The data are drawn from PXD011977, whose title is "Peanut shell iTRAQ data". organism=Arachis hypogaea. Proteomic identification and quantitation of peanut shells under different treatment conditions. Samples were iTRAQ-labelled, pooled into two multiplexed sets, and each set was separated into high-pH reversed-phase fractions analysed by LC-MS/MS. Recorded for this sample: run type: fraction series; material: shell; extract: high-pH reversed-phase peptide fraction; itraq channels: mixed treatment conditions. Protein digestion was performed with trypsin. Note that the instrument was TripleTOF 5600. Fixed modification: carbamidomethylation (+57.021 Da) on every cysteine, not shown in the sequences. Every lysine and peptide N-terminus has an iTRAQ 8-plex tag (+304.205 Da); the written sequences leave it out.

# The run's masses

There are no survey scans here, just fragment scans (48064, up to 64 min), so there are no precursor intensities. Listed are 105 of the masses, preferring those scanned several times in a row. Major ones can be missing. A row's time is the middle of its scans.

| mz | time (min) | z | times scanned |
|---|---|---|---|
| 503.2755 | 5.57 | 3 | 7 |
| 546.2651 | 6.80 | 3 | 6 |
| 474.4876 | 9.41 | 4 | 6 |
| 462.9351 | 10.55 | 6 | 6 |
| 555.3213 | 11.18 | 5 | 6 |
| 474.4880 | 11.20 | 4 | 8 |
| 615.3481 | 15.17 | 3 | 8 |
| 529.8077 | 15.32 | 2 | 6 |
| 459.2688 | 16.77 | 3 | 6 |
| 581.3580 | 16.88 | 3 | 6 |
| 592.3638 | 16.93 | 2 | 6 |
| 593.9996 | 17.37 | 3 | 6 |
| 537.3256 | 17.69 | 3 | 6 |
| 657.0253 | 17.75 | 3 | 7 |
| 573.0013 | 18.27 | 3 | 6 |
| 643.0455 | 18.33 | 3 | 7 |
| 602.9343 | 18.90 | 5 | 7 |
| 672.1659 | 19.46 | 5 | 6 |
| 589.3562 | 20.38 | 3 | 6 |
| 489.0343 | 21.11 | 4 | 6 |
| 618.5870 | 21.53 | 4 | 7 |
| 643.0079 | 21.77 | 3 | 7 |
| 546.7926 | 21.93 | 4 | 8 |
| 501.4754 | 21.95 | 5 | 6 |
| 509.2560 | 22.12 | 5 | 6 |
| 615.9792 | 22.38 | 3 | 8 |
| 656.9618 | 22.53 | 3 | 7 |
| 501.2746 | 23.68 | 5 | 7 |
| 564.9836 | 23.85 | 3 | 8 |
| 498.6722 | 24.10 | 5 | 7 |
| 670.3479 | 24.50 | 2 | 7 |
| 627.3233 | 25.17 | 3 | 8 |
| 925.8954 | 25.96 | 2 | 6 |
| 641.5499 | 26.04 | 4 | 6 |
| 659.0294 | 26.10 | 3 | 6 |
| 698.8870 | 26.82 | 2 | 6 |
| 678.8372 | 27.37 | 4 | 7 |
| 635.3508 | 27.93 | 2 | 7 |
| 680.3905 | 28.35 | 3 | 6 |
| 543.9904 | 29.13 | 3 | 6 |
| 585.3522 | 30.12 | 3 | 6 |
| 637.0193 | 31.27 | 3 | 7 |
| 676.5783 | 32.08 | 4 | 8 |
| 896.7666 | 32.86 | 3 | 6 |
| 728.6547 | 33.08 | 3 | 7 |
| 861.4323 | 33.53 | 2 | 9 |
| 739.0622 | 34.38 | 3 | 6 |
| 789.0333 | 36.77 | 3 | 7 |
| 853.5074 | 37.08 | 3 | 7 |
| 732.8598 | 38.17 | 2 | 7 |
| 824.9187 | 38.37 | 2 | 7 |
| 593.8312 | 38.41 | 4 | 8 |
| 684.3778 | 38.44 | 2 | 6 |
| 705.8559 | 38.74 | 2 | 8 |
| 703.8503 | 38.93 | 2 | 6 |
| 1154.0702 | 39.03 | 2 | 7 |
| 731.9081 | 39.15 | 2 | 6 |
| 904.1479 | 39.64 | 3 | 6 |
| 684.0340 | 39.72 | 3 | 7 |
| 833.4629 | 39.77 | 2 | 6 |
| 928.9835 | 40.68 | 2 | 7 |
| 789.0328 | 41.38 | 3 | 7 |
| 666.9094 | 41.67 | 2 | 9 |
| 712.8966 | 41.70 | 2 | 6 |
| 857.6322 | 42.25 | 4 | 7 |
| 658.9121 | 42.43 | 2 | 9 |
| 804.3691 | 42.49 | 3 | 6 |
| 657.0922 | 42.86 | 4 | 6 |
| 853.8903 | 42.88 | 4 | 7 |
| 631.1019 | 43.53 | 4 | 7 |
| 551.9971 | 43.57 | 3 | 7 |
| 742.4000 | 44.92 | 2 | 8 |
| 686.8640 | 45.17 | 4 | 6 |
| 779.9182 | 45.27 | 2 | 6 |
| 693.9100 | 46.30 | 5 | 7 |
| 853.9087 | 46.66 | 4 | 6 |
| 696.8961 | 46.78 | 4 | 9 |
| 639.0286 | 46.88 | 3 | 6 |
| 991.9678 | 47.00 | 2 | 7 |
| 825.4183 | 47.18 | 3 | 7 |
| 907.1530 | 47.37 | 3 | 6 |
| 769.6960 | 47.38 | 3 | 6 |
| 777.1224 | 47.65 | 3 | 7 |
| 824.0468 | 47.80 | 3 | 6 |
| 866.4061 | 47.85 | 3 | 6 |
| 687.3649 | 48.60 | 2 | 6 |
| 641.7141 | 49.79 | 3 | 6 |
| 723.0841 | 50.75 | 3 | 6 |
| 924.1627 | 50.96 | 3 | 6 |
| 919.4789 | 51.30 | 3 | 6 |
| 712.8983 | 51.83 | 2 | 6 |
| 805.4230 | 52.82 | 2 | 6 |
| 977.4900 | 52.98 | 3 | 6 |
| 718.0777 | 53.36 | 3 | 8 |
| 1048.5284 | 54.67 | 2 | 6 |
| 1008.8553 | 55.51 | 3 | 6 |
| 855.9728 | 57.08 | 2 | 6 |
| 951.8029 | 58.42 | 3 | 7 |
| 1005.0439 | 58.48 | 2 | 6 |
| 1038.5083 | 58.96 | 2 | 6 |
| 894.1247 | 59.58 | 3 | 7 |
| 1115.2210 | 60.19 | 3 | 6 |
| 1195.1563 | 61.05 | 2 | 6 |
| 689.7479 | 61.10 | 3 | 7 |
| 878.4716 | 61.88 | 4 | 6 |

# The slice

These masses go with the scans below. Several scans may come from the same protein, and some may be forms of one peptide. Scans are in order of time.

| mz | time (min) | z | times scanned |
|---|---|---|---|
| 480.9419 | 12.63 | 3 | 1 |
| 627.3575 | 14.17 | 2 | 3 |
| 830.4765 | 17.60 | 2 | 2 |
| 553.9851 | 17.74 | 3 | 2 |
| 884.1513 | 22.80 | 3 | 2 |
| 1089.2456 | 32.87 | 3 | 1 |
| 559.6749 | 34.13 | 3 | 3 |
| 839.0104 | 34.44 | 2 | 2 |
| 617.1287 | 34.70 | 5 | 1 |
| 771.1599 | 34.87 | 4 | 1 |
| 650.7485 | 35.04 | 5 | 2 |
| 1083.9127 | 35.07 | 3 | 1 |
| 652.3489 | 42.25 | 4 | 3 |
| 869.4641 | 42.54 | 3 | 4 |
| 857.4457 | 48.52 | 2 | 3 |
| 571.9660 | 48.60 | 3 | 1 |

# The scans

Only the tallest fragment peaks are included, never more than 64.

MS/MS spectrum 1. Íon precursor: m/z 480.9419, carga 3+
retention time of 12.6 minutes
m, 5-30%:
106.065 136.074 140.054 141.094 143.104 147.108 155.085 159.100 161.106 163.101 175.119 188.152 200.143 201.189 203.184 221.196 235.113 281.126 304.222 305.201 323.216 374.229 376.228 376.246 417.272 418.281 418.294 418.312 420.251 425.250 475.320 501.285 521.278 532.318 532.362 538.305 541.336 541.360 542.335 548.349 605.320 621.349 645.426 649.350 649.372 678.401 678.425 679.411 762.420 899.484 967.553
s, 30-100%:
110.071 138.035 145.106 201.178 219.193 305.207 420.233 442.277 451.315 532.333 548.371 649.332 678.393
Sequence: DTQIHVGPLR picked at isotope +1
Confidence: probable
Fragment assignments: 110.07 imm(H), 175.12 y1, 420.23 b1, 425.25 y4-NH3, 442.28 y4, 521.28 b2, 541.34 y5, 542.34 y5 13C, 621.35 a3, 649.35 b3, 678.40 y6, 679.41 y6 13C, 762.42 b4, 899.48 b5

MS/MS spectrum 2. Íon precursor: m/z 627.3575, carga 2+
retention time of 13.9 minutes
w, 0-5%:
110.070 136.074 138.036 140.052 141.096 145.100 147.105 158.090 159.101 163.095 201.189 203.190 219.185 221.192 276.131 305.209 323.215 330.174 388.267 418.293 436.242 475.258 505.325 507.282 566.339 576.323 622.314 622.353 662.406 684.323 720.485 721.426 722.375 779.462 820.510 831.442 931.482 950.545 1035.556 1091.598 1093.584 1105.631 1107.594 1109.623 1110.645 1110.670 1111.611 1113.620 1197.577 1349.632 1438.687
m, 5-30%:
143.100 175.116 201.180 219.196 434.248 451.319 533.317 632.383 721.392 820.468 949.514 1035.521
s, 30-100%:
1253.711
Sequence: EVVFQATR
Confidence: confident
Fragment assignments: 158.09 y1-NH3, 175.12 y1, 305.21 whole tag, 330.17 y3-NH3, 434.25 b1, 475.26 y4, 505.33 a2, 533.32 b2, 622.31 y5, 632.38 b3, 721.39 y6, 779.46 b4, 820.47 y7

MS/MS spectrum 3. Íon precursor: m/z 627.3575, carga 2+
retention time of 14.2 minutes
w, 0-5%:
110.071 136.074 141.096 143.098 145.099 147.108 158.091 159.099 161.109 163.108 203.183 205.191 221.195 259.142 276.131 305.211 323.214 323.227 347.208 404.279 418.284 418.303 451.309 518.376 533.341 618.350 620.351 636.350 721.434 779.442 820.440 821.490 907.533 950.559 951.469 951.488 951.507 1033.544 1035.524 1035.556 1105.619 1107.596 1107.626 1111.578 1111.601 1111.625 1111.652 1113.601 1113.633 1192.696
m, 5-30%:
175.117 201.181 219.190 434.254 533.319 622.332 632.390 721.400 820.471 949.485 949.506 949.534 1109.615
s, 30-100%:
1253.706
Same precursor as scan 2 and at about the same time. Shared peaks include that scan's b1, b2, b3, y1, y6 and y7.
Sequence: EVVFQATR
Confidence: confident
Fragment assignments: 158.09 y1-NH3, 175.12 y1, 259.14 y2-NH3, 305.21 whole tag, 347.21 y3, 434.25 b1, 533.32 b2, 618.35 parent-H2O 2+, 622.33 y5, 632.39 b3, 721.40 y6, 820.47 y7, 907.53 b5

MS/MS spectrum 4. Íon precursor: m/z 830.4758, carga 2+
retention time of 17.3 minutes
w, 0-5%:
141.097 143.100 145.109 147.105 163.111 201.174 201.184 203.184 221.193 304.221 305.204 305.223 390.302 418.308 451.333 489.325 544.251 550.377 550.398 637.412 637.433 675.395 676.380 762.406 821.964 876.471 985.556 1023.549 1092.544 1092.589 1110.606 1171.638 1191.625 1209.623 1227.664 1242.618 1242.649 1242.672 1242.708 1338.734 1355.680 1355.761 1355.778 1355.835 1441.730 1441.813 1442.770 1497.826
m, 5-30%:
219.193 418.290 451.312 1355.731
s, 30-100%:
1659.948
Sequence: IAGESNFSVK
Confidence: confident
Fragment assignments: 390.30 a1, 418.29 b1, 451.31 y1, 489.33 b2, 550.38 y2, 637.41 y3, 675.40 b4, 821.96 parent-NH3 2+, 876.47 b6, 985.56 y6, 1023.55 b7, 1092.54 b8-H2O, 1171.64 y8, 1191.63 b9-H2O, 1209.62 b9, 1242.67 y9, 1659.95 parent

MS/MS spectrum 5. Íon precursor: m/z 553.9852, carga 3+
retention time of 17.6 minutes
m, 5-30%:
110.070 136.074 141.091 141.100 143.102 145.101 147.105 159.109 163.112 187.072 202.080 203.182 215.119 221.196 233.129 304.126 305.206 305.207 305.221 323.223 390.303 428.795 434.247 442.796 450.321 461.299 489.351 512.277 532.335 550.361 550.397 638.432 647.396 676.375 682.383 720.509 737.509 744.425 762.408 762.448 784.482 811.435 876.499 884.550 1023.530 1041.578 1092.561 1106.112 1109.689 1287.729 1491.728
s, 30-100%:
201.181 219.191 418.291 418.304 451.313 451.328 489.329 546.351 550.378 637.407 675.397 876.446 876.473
Same neutral mass as scan 4, at another charge and at about the same time. The peaks in common include that scan's b1, b2, b4, b6, b7, y1, y2 and y3.
Sequence: IAGESNFSVK
Confidence: confident
Fragment assignments: 305.21 whole tag, 390.30 a1, 418.29 b1, 451.31 y1, 489.33 b2, 546.35 b3, 550.38 y2, 637.41 y3, 647.40 a4, 675.40 b4, 744.43 b5-H2O, 762.41 b5, 784.48 y4, 876.47 b6, 1023.53 b7, 1092.56 b8-H2O

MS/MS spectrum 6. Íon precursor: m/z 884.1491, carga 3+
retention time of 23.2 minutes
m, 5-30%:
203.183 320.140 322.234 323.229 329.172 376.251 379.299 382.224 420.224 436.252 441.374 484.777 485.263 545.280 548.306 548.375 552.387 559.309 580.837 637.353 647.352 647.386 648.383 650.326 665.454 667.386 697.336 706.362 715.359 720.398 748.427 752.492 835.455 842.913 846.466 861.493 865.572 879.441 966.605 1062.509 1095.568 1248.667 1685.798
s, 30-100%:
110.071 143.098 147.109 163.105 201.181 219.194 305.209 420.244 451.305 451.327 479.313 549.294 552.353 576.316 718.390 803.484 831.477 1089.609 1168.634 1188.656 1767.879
Sequence: DQVAIHEAMEQQTISITK
Confidence: confident
Fragment assignments: 110.07 imm(H), 420.24 b1, 451.33 y1, 484.78 b6 2+, 548.31 b2, 549.29 b7 2+, 650.33 b9 2+, 665.45 y3, 667.39 y9-H2O 2+, 718.39 b4, 752.49 y4, 831.48 b5, 842.91 b12 2+, 865.57 y5, 966.61 y6, 1168.63 b8, 1767.88 b13-H2O

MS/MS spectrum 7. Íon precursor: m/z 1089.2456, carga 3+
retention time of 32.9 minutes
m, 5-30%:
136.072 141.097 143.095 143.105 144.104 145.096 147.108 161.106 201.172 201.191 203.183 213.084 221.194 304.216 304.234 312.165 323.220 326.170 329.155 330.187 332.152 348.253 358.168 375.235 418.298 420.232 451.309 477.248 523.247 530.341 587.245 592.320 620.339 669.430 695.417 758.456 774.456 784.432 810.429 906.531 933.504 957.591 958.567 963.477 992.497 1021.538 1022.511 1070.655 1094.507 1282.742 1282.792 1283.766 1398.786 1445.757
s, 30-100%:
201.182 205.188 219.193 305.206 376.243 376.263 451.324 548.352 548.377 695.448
Sequence: APM(ox)IDNPDFKDDPDLYVFPK
Confidence: probable
Fragment assignments: 326.17 PDL internal, 348.25 a1, 376.24 b1, 451.32 y1, 548.38 y2, 620.34 b3, 669.43 b4-CH4SO, 695.45 y3, 957.59 y5, 992.50 b12 2+, 1022.51 PDFKDD internal, 1070.66 y6, 1282.74 y8, 1445.76 y19 2+

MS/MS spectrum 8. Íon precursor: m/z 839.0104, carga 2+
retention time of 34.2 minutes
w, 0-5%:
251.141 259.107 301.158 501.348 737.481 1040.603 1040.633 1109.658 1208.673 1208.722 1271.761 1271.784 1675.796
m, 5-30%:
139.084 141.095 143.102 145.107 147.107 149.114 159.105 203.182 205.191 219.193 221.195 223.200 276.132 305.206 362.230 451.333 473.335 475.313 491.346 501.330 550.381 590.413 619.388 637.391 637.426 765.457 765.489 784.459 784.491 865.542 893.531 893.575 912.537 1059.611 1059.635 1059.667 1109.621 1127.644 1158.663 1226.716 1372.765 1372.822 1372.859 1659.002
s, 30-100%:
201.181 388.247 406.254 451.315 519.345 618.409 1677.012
Sequence: TLVFQFSVK
Confidence: probable
Fragment assignments: 276.13 FQ internal, 406.25 b1, 451.32 y1, 491.35 a2, 501.33 b2-H2O, 519.35 b2, 550.38 y2, 590.41 a3, 618.41 b3, 637.43 y3, 737.48 a4, 765.49 b4, 784.49 y4, 865.54 a5, 893.53 b5, 912.54 y5, 1040.60 b6, 1059.61 y6, 1109.62 b7-H2O, 1127.64 b7, 1158.66 y7, 1208.72 b8-H2O, 1226.72 b8, 1271.76 y8, 1677.01 parent

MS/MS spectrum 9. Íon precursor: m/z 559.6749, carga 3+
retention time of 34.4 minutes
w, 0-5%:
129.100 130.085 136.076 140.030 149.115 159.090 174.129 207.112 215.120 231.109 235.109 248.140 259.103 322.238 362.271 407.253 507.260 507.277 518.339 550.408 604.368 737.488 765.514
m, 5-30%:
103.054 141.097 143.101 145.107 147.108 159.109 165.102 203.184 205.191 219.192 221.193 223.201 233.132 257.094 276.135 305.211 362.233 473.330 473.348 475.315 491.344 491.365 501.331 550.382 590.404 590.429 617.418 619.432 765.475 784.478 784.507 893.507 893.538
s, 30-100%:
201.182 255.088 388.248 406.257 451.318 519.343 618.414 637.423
Same neutral mass as scan 8, in a different charge state and at about the same time. The peaks in common include scan 8's b2, b3, b4, b5, y1, y2, y3 and y4.
Sequence: TLVFQFSVK
Confidence: probable
Fragment assignments: 207.11 FS-CO internal, 235.11 FS internal, 248.14 FQ-CO internal, 276.14 FQ internal, 305.21 whole tag, 406.26 b1, 451.32 y1, 491.34 a2, 501.33 b2-H2O, 519.34 b2, 550.38 y2, 590.43 a3, 618.41 b3, 637.42 y3, 737.49 a4, 765.48 b4, 784.48 y4, 893.54 b5

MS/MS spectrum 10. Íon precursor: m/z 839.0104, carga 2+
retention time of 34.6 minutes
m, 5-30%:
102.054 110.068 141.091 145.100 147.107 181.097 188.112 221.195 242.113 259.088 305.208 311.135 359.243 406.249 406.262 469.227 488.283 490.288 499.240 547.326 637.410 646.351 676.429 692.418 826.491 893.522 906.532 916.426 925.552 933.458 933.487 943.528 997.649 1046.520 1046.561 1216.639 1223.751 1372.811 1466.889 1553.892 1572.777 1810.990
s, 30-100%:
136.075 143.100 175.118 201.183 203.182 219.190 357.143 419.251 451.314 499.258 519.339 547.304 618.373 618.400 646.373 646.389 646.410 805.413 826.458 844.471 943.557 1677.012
Same precursor as scan 8 and at about the same time. Recurring here: scan 8's b1, b2, b3, b5 and y1.
Sequence: TLVFQFSVK
Confidence: probable
Fragment assignments: 305.21 whole tag, 406.26 b1, 451.31 y1, 519.34 b2, 618.40 b3, 637.41 y3, 893.52 b5
Probably co-isolated: NAGVPTVPGSDGLLQSTEEAIR (3+), giving 175.12 y1, 490.29 b2, 547.30 b3, 646.37 b4, 844.47 b6, 933.46 y8, 1216.64 y11, 1572.78 y15

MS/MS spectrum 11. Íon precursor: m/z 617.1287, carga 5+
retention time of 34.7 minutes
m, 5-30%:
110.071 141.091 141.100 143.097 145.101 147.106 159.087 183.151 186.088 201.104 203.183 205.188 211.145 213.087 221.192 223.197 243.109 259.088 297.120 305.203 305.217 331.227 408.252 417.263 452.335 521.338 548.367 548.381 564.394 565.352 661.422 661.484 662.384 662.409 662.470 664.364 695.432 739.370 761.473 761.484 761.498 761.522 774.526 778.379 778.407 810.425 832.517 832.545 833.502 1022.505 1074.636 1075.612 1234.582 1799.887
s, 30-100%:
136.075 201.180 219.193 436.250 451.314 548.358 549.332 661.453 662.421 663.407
Compared with scan 7, this peptide measures about 184.11 Da lighter. Shared peaks include that scan's y1, y2 and y3.
Sequence: MIDNPDFKDDPDLYVFPK
Confidence: probable
Fragment assignments: 136.08 imm(Y), 408.25 a1, 436.25 b1, 451.31 y1, 521.34 a2, 548.37 y2, 549.33 b2, 664.36 b3, 695.43 y3, 778.41 b4, 810.43 DFKD internal, 1022.51 PDFKDD internal, 1799.89 b10

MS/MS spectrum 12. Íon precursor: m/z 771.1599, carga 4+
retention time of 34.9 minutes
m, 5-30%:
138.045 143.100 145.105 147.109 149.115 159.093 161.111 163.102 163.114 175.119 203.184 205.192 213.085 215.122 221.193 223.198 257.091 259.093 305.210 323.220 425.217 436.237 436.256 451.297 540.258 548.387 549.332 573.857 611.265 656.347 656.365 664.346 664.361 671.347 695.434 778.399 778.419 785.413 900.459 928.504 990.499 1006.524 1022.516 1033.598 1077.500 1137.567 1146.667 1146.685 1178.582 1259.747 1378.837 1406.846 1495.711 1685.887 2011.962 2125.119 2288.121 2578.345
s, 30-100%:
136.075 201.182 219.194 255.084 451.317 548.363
The same neutral mass as scan 11, in a different charge state and at about the same time. The peaks in common include scan 11's b1, b2, b3, b4, y1, y2 and y3.
Sequence: MIDNPDFKDDPDLYVFPK
Confidence: confident
Fragment assignments: 136.08 imm(Y), 305.21 whole tag, 436.26 b1, 451.32 y1, 548.36 y2, 549.33 b2, 664.36 b3, 695.43 y3, 778.40 b4, 785.41 b8 2+, 900.46 b10 2+, 990.50 b6, 1137.57 b7, 2011.96 b12, 2288.12 b14

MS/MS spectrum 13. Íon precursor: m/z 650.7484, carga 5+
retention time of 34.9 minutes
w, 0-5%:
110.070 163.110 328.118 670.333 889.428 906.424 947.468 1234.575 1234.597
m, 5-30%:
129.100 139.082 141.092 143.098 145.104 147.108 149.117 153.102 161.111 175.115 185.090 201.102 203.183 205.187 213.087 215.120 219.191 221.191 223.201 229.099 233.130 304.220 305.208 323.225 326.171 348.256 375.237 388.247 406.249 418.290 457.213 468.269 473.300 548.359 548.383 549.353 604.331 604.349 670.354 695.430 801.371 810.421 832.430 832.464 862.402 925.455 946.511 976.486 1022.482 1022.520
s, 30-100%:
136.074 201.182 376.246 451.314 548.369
Compared with scan 7, the neutral mass is about 16.01 Da lighter. Recurring here: scan 7's b1, y1 and y2.
Sequence: APMIDNPDFKDDPDLYVFPK
Confidence: probable
Fragment assignments: 136.07 imm(Y), 326.17 PDL internal, 348.26 a1, 376.25 b1, 451.31 y1, 473.30 b2, 548.37 y2, 604.35 b3, 695.43 y3, 810.42 DFKD internal, 832.46 b5, 946.51 b6

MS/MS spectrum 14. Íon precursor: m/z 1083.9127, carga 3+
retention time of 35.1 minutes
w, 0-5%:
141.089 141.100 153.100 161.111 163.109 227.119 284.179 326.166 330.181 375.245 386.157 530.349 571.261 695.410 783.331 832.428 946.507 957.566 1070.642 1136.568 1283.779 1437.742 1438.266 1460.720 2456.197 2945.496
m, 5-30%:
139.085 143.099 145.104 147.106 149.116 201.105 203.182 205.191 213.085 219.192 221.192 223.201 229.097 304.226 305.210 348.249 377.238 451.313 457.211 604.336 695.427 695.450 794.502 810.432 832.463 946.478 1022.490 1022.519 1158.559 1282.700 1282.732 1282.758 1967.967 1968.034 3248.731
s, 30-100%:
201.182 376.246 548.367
The same neutral mass as scan 13, in a different charge state and at about the same time. Recurring here: that scan's b1, b3, b5, b6, y1 and y2.
Sequence: APMIDNPDFKDDPDLYVFPK
Confidence: confident
Fragment assignments: 201.11 PM-CO internal, 213.09 PD internal, 229.10 PM internal, 305.21 whole tag, 326.17 PDL internal, 348.25 a1, 376.25 b1, 451.31 y1, 457.21 PMID internal, 548.37 y2, 604.34 b3, 695.45 y3, 794.50 y4, 832.46 b5, 946.51 b6, 957.57 y5, 1070.64 y6, 1158.56 b8, 1282.73 y8, 1437.74 y19 2+, 1967.97 b12, 2456.20 b16

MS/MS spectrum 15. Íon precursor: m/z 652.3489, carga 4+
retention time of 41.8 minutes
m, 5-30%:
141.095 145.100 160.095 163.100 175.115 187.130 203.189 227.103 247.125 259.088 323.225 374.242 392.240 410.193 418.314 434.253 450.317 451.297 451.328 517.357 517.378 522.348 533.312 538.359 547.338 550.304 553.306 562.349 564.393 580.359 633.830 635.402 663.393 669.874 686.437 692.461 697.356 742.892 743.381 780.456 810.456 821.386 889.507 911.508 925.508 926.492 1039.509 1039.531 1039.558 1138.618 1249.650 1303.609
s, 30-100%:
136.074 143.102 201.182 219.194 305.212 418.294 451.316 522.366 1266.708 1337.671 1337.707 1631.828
Sequence: SGTLFDNVLLTDDPEYAK
Confidence: confident
Fragment assignments: 136.07 imm(Y), 305.21 whole tag, 392.24 b1, 451.32 y1, 522.35 y2, 550.30 b3, 635.40 a4, 663.39 b4, 810.46 b5, 911.51 y5, 925.51 b6, 1039.53 b7, 1138.62 b8, 1337.71 y9-H2O

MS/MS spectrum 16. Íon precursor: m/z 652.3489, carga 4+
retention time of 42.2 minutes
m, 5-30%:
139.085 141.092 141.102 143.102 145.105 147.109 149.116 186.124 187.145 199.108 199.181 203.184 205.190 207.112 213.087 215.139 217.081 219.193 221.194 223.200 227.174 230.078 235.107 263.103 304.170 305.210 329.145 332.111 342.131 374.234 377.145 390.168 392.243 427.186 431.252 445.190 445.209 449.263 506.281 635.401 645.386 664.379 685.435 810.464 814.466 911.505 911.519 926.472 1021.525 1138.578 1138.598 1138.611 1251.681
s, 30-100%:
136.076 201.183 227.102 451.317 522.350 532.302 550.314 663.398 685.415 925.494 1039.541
The same precursor as scan 15 and at about the same time. Shared peaks include scan 15's b4, b5, b6, b7, b8, y1, y2 and y5.
Sequence: SGTLFDNVLLTDDPEYAK
Confidence: confident
Fragment assignments: 136.08 imm(Y), 187.15 TL-CO internal, 199.11 PE-CO internal, 199.18 LL-CO internal, 207.11 YA-CO internal, 213.09 DP internal, 215.14 TL internal, 217.08 TD internal, 227.10 PE internal, 227.17 LL internal, 230.08 DN internal, 235.11 YA internal, 263.10 FD internal, 305.21 whole tag, 329.15 DNV internal, 342.13 DPE internal, 377.15 FDN internal, 392.24 b1, 431.25 b2-H2O, 445.19 LTDD internal, 449.26 b2, 451.32 y1, 522.35 y2, 532.30 b3-H2O, 550.31 b3, 635.40 a4, 645.39 b4-H2O, 663.40 b4, 685.42 y3, 810.46 b5, 814.47 y4, 911.52 y5, 925.49 b6, 1021.53 b7-H2O, 1039.54 b7, 1138.60 b8, 1251.68 b9

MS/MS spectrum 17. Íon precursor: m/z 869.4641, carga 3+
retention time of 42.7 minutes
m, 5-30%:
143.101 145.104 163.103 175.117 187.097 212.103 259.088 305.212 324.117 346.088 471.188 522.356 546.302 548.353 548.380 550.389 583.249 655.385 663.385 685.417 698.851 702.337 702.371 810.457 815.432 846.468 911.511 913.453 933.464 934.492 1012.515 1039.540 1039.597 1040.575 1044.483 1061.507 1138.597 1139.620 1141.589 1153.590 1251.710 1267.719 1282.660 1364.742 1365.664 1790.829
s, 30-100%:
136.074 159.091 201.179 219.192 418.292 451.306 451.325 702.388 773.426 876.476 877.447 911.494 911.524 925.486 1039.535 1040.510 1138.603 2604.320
Same neutral mass as scan 15, at another charge. Shared peaks include that scan's b4, b5, b7, b8, y1, y2 and y5.
Sequence: SGTLFDNVLLTDDPEYAK
Confidence: confident
Fragment assignments: 136.07 imm(Y), 305.21 whole tag, 451.33 y1, 522.36 y2, 663.39 b4, 685.42 y3, 810.46 b5, 911.51 y5, 925.49 b6, 1039.54 b7, 1138.60 b8, 1141.59 y7, 1251.71 b9

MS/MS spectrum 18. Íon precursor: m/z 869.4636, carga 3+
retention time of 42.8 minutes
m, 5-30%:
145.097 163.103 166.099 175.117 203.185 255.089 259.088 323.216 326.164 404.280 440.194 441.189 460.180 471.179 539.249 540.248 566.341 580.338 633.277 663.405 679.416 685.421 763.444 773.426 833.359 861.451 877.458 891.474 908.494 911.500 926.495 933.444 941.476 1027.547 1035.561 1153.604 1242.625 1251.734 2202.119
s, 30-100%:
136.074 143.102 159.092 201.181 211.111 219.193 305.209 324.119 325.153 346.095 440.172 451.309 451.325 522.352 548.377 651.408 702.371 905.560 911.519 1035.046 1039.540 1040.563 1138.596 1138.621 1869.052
Same precursor as scan 17 and at about the same time. Recurring here: that scan's b7, b8, y1, y2, y3 and y5.
Sequence: SGTLFDNVLLTDDPEYAK
Confidence: probable
Fragment assignments: 136.07 imm(Y), 451.33 y1, 522.35 y2, 663.41 b4, 685.42 y3, 911.52 y5, 1039.54 b7, 1138.60 b8, 1242.63 y8

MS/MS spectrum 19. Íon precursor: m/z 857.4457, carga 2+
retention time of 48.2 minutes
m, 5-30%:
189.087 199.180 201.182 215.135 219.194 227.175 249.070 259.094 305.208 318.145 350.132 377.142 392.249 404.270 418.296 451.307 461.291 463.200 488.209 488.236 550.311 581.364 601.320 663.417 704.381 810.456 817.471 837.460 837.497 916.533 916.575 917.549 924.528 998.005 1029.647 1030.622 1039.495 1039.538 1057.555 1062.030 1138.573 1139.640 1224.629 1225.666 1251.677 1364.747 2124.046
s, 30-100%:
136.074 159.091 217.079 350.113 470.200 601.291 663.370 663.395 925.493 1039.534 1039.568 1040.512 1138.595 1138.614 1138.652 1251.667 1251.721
Relative to scan 15, this peptide measures about 892.49 Da lighter. Shared peaks include scan 15's b1, b3, b4, b5, b6, b7 and b8.
Sequence: SGTLFDNVLLTDD
Confidence: confident
Fragment assignments: 249.07 y2, 305.21 whole tag, 350.11 y3, 377.14 FDN internal, 392.25 b1, 463.20 y4, 550.31 b3, 663.40 b4, 810.46 b5, 925.49 b6, 1039.54 b7, 1138.61 b8, 1251.68 b9, 1364.75 b10

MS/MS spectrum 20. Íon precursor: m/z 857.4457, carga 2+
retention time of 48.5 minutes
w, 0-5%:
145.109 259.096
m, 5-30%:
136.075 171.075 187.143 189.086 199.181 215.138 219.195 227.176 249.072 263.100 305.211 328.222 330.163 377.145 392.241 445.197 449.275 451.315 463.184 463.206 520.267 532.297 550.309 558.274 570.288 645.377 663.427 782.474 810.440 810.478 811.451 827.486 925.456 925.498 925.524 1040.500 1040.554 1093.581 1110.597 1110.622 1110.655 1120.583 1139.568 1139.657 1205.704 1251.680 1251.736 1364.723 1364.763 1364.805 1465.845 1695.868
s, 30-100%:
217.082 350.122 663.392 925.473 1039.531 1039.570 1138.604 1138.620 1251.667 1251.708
The same precursor as scan 19 and at about the same time. Recurring here: scan 19's b6, b7, b8, b9, b10, y2, y3 and y4.
Sequence: SGTLFDNVLLTDD
Confidence: confident
Fragment assignments: 187.14 TL-CO internal, 189.09 TD-CO internal, 199.18 LL-CO internal, 215.14 TL internal, 217.08 TD internal, 227.18 LL internal, 249.07 y2, 305.21 whole tag, 328.22 LLT internal, 350.12 y3, 377.15 FDN internal, 392.24 b1, 445.20 y4-H2O, 449.28 b2, 463.21 y4, 532.30 b3-H2O, 550.31 b3, 558.27 y5-H2O, 645.38 b4-H2O, 663.39 b4, 782.47 a5, 810.48 b5, 925.50 b6, 1039.53 b7, 1120.58 b8-H2O, 1138.60 b8, 1251.68 b9, 1364.76 b10, 1465.85 b11

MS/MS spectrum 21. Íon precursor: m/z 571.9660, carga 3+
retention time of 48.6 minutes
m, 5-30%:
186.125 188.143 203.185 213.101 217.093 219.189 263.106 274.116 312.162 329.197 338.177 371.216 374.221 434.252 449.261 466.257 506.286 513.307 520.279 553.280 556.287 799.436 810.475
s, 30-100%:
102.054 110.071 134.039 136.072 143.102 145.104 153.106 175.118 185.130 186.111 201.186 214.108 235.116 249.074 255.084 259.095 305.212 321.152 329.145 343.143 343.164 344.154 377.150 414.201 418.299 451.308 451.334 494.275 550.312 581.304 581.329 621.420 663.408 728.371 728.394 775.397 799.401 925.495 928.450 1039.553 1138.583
Same neutral mass as scan 19, in a different charge state and at about the same time. The peaks in common include scan 19's b3, b4, b6, b7 and y2.
Sequence: SGTLFDNVLLTDD
Confidence: probable
Fragment assignments: 249.07 y2, 305.21 whole tag, 449.26 b2, 550.31 b3, 663.41 b4, 810.48 b5, 925.50 b6, 1039.55 b7, 1138.58 b8

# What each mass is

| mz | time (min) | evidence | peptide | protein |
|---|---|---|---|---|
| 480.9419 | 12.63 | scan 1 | DTQIHVGPLR picked at isotope +1 | Carbohydrate-binding-like fold protein (A0A445CMQ2) |
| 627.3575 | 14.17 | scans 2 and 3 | EVVFQATR | Carbohydrate-binding-like fold protein (A0A445CMQ2) |
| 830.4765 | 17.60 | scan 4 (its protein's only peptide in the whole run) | IAGESNFSVK | Probable bifunctional methylthioribulose-1-phosphate dehydratase/enolase-phosphatase E1 (A0A445BZD9) (rests on one peptide) |
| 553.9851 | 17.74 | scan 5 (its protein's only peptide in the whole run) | IAGESNFSVK | Probable bifunctional methylthioribulose-1-phosphate dehydratase/enolase-phosphatase E1 (A0A445BZD9) (rests on one peptide) |
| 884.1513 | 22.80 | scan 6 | DQVAIHEAMEQQTISITK | DNA replication licensing factor MCM6 (A0A445DID9) |
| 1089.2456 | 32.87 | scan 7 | APM(ox)IDNPDFKDDPDLYVFPK | Calreticulin (A0A445BKU9) |
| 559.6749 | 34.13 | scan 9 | TLVFQFSVK | Calreticulin (A0A445BKU9) |
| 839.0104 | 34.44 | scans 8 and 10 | TLVFQFSVK | Calreticulin (A0A445BKU9) |
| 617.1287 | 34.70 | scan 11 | MIDNPDFKDDPDLYVFPK | Calreticulin (A0A445BKU9) |
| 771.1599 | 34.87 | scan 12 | MIDNPDFKDDPDLYVFPK | Calreticulin (A0A445BKU9) |
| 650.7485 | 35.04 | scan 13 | APMIDNPDFKDDPDLYVFPK | Calreticulin (A0A445BKU9) |
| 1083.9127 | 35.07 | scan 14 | APMIDNPDFKDDPDLYVFPK | Calreticulin (A0A445BKU9) |
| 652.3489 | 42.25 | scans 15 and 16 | SGTLFDNVLLTDDPEYAK | Calreticulin (A0A445BKU9) |
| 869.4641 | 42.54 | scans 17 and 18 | SGTLFDNVLLTDDPEYAK | Calreticulin (A0A445BKU9) |
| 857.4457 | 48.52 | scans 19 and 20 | SGTLFDNVLLTDD | Calreticulin (A0A445BKU9) |
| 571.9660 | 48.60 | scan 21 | SGTLFDNVLLTDD | Calreticulin (A0A445BKU9) |

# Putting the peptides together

- Scans 1, 2 and 3: 2 peptides of Carbohydrate-binding-like fold protein (Ahy_A06g027131, A0A445CMQ2). These scans cover residues 998-1005 and 1185-1194 of its 1262 residues.
- Scans 7, 8, 9, 10, 11, 12, 13, 14, 15, 16, 17, 18, 19, 20 and 21: 5 peptides of Calreticulin (Ahy_A09g044816, A0A445BKU9). These scans cover residues 95-103, 297-316 and 329-346 of its 417 residues.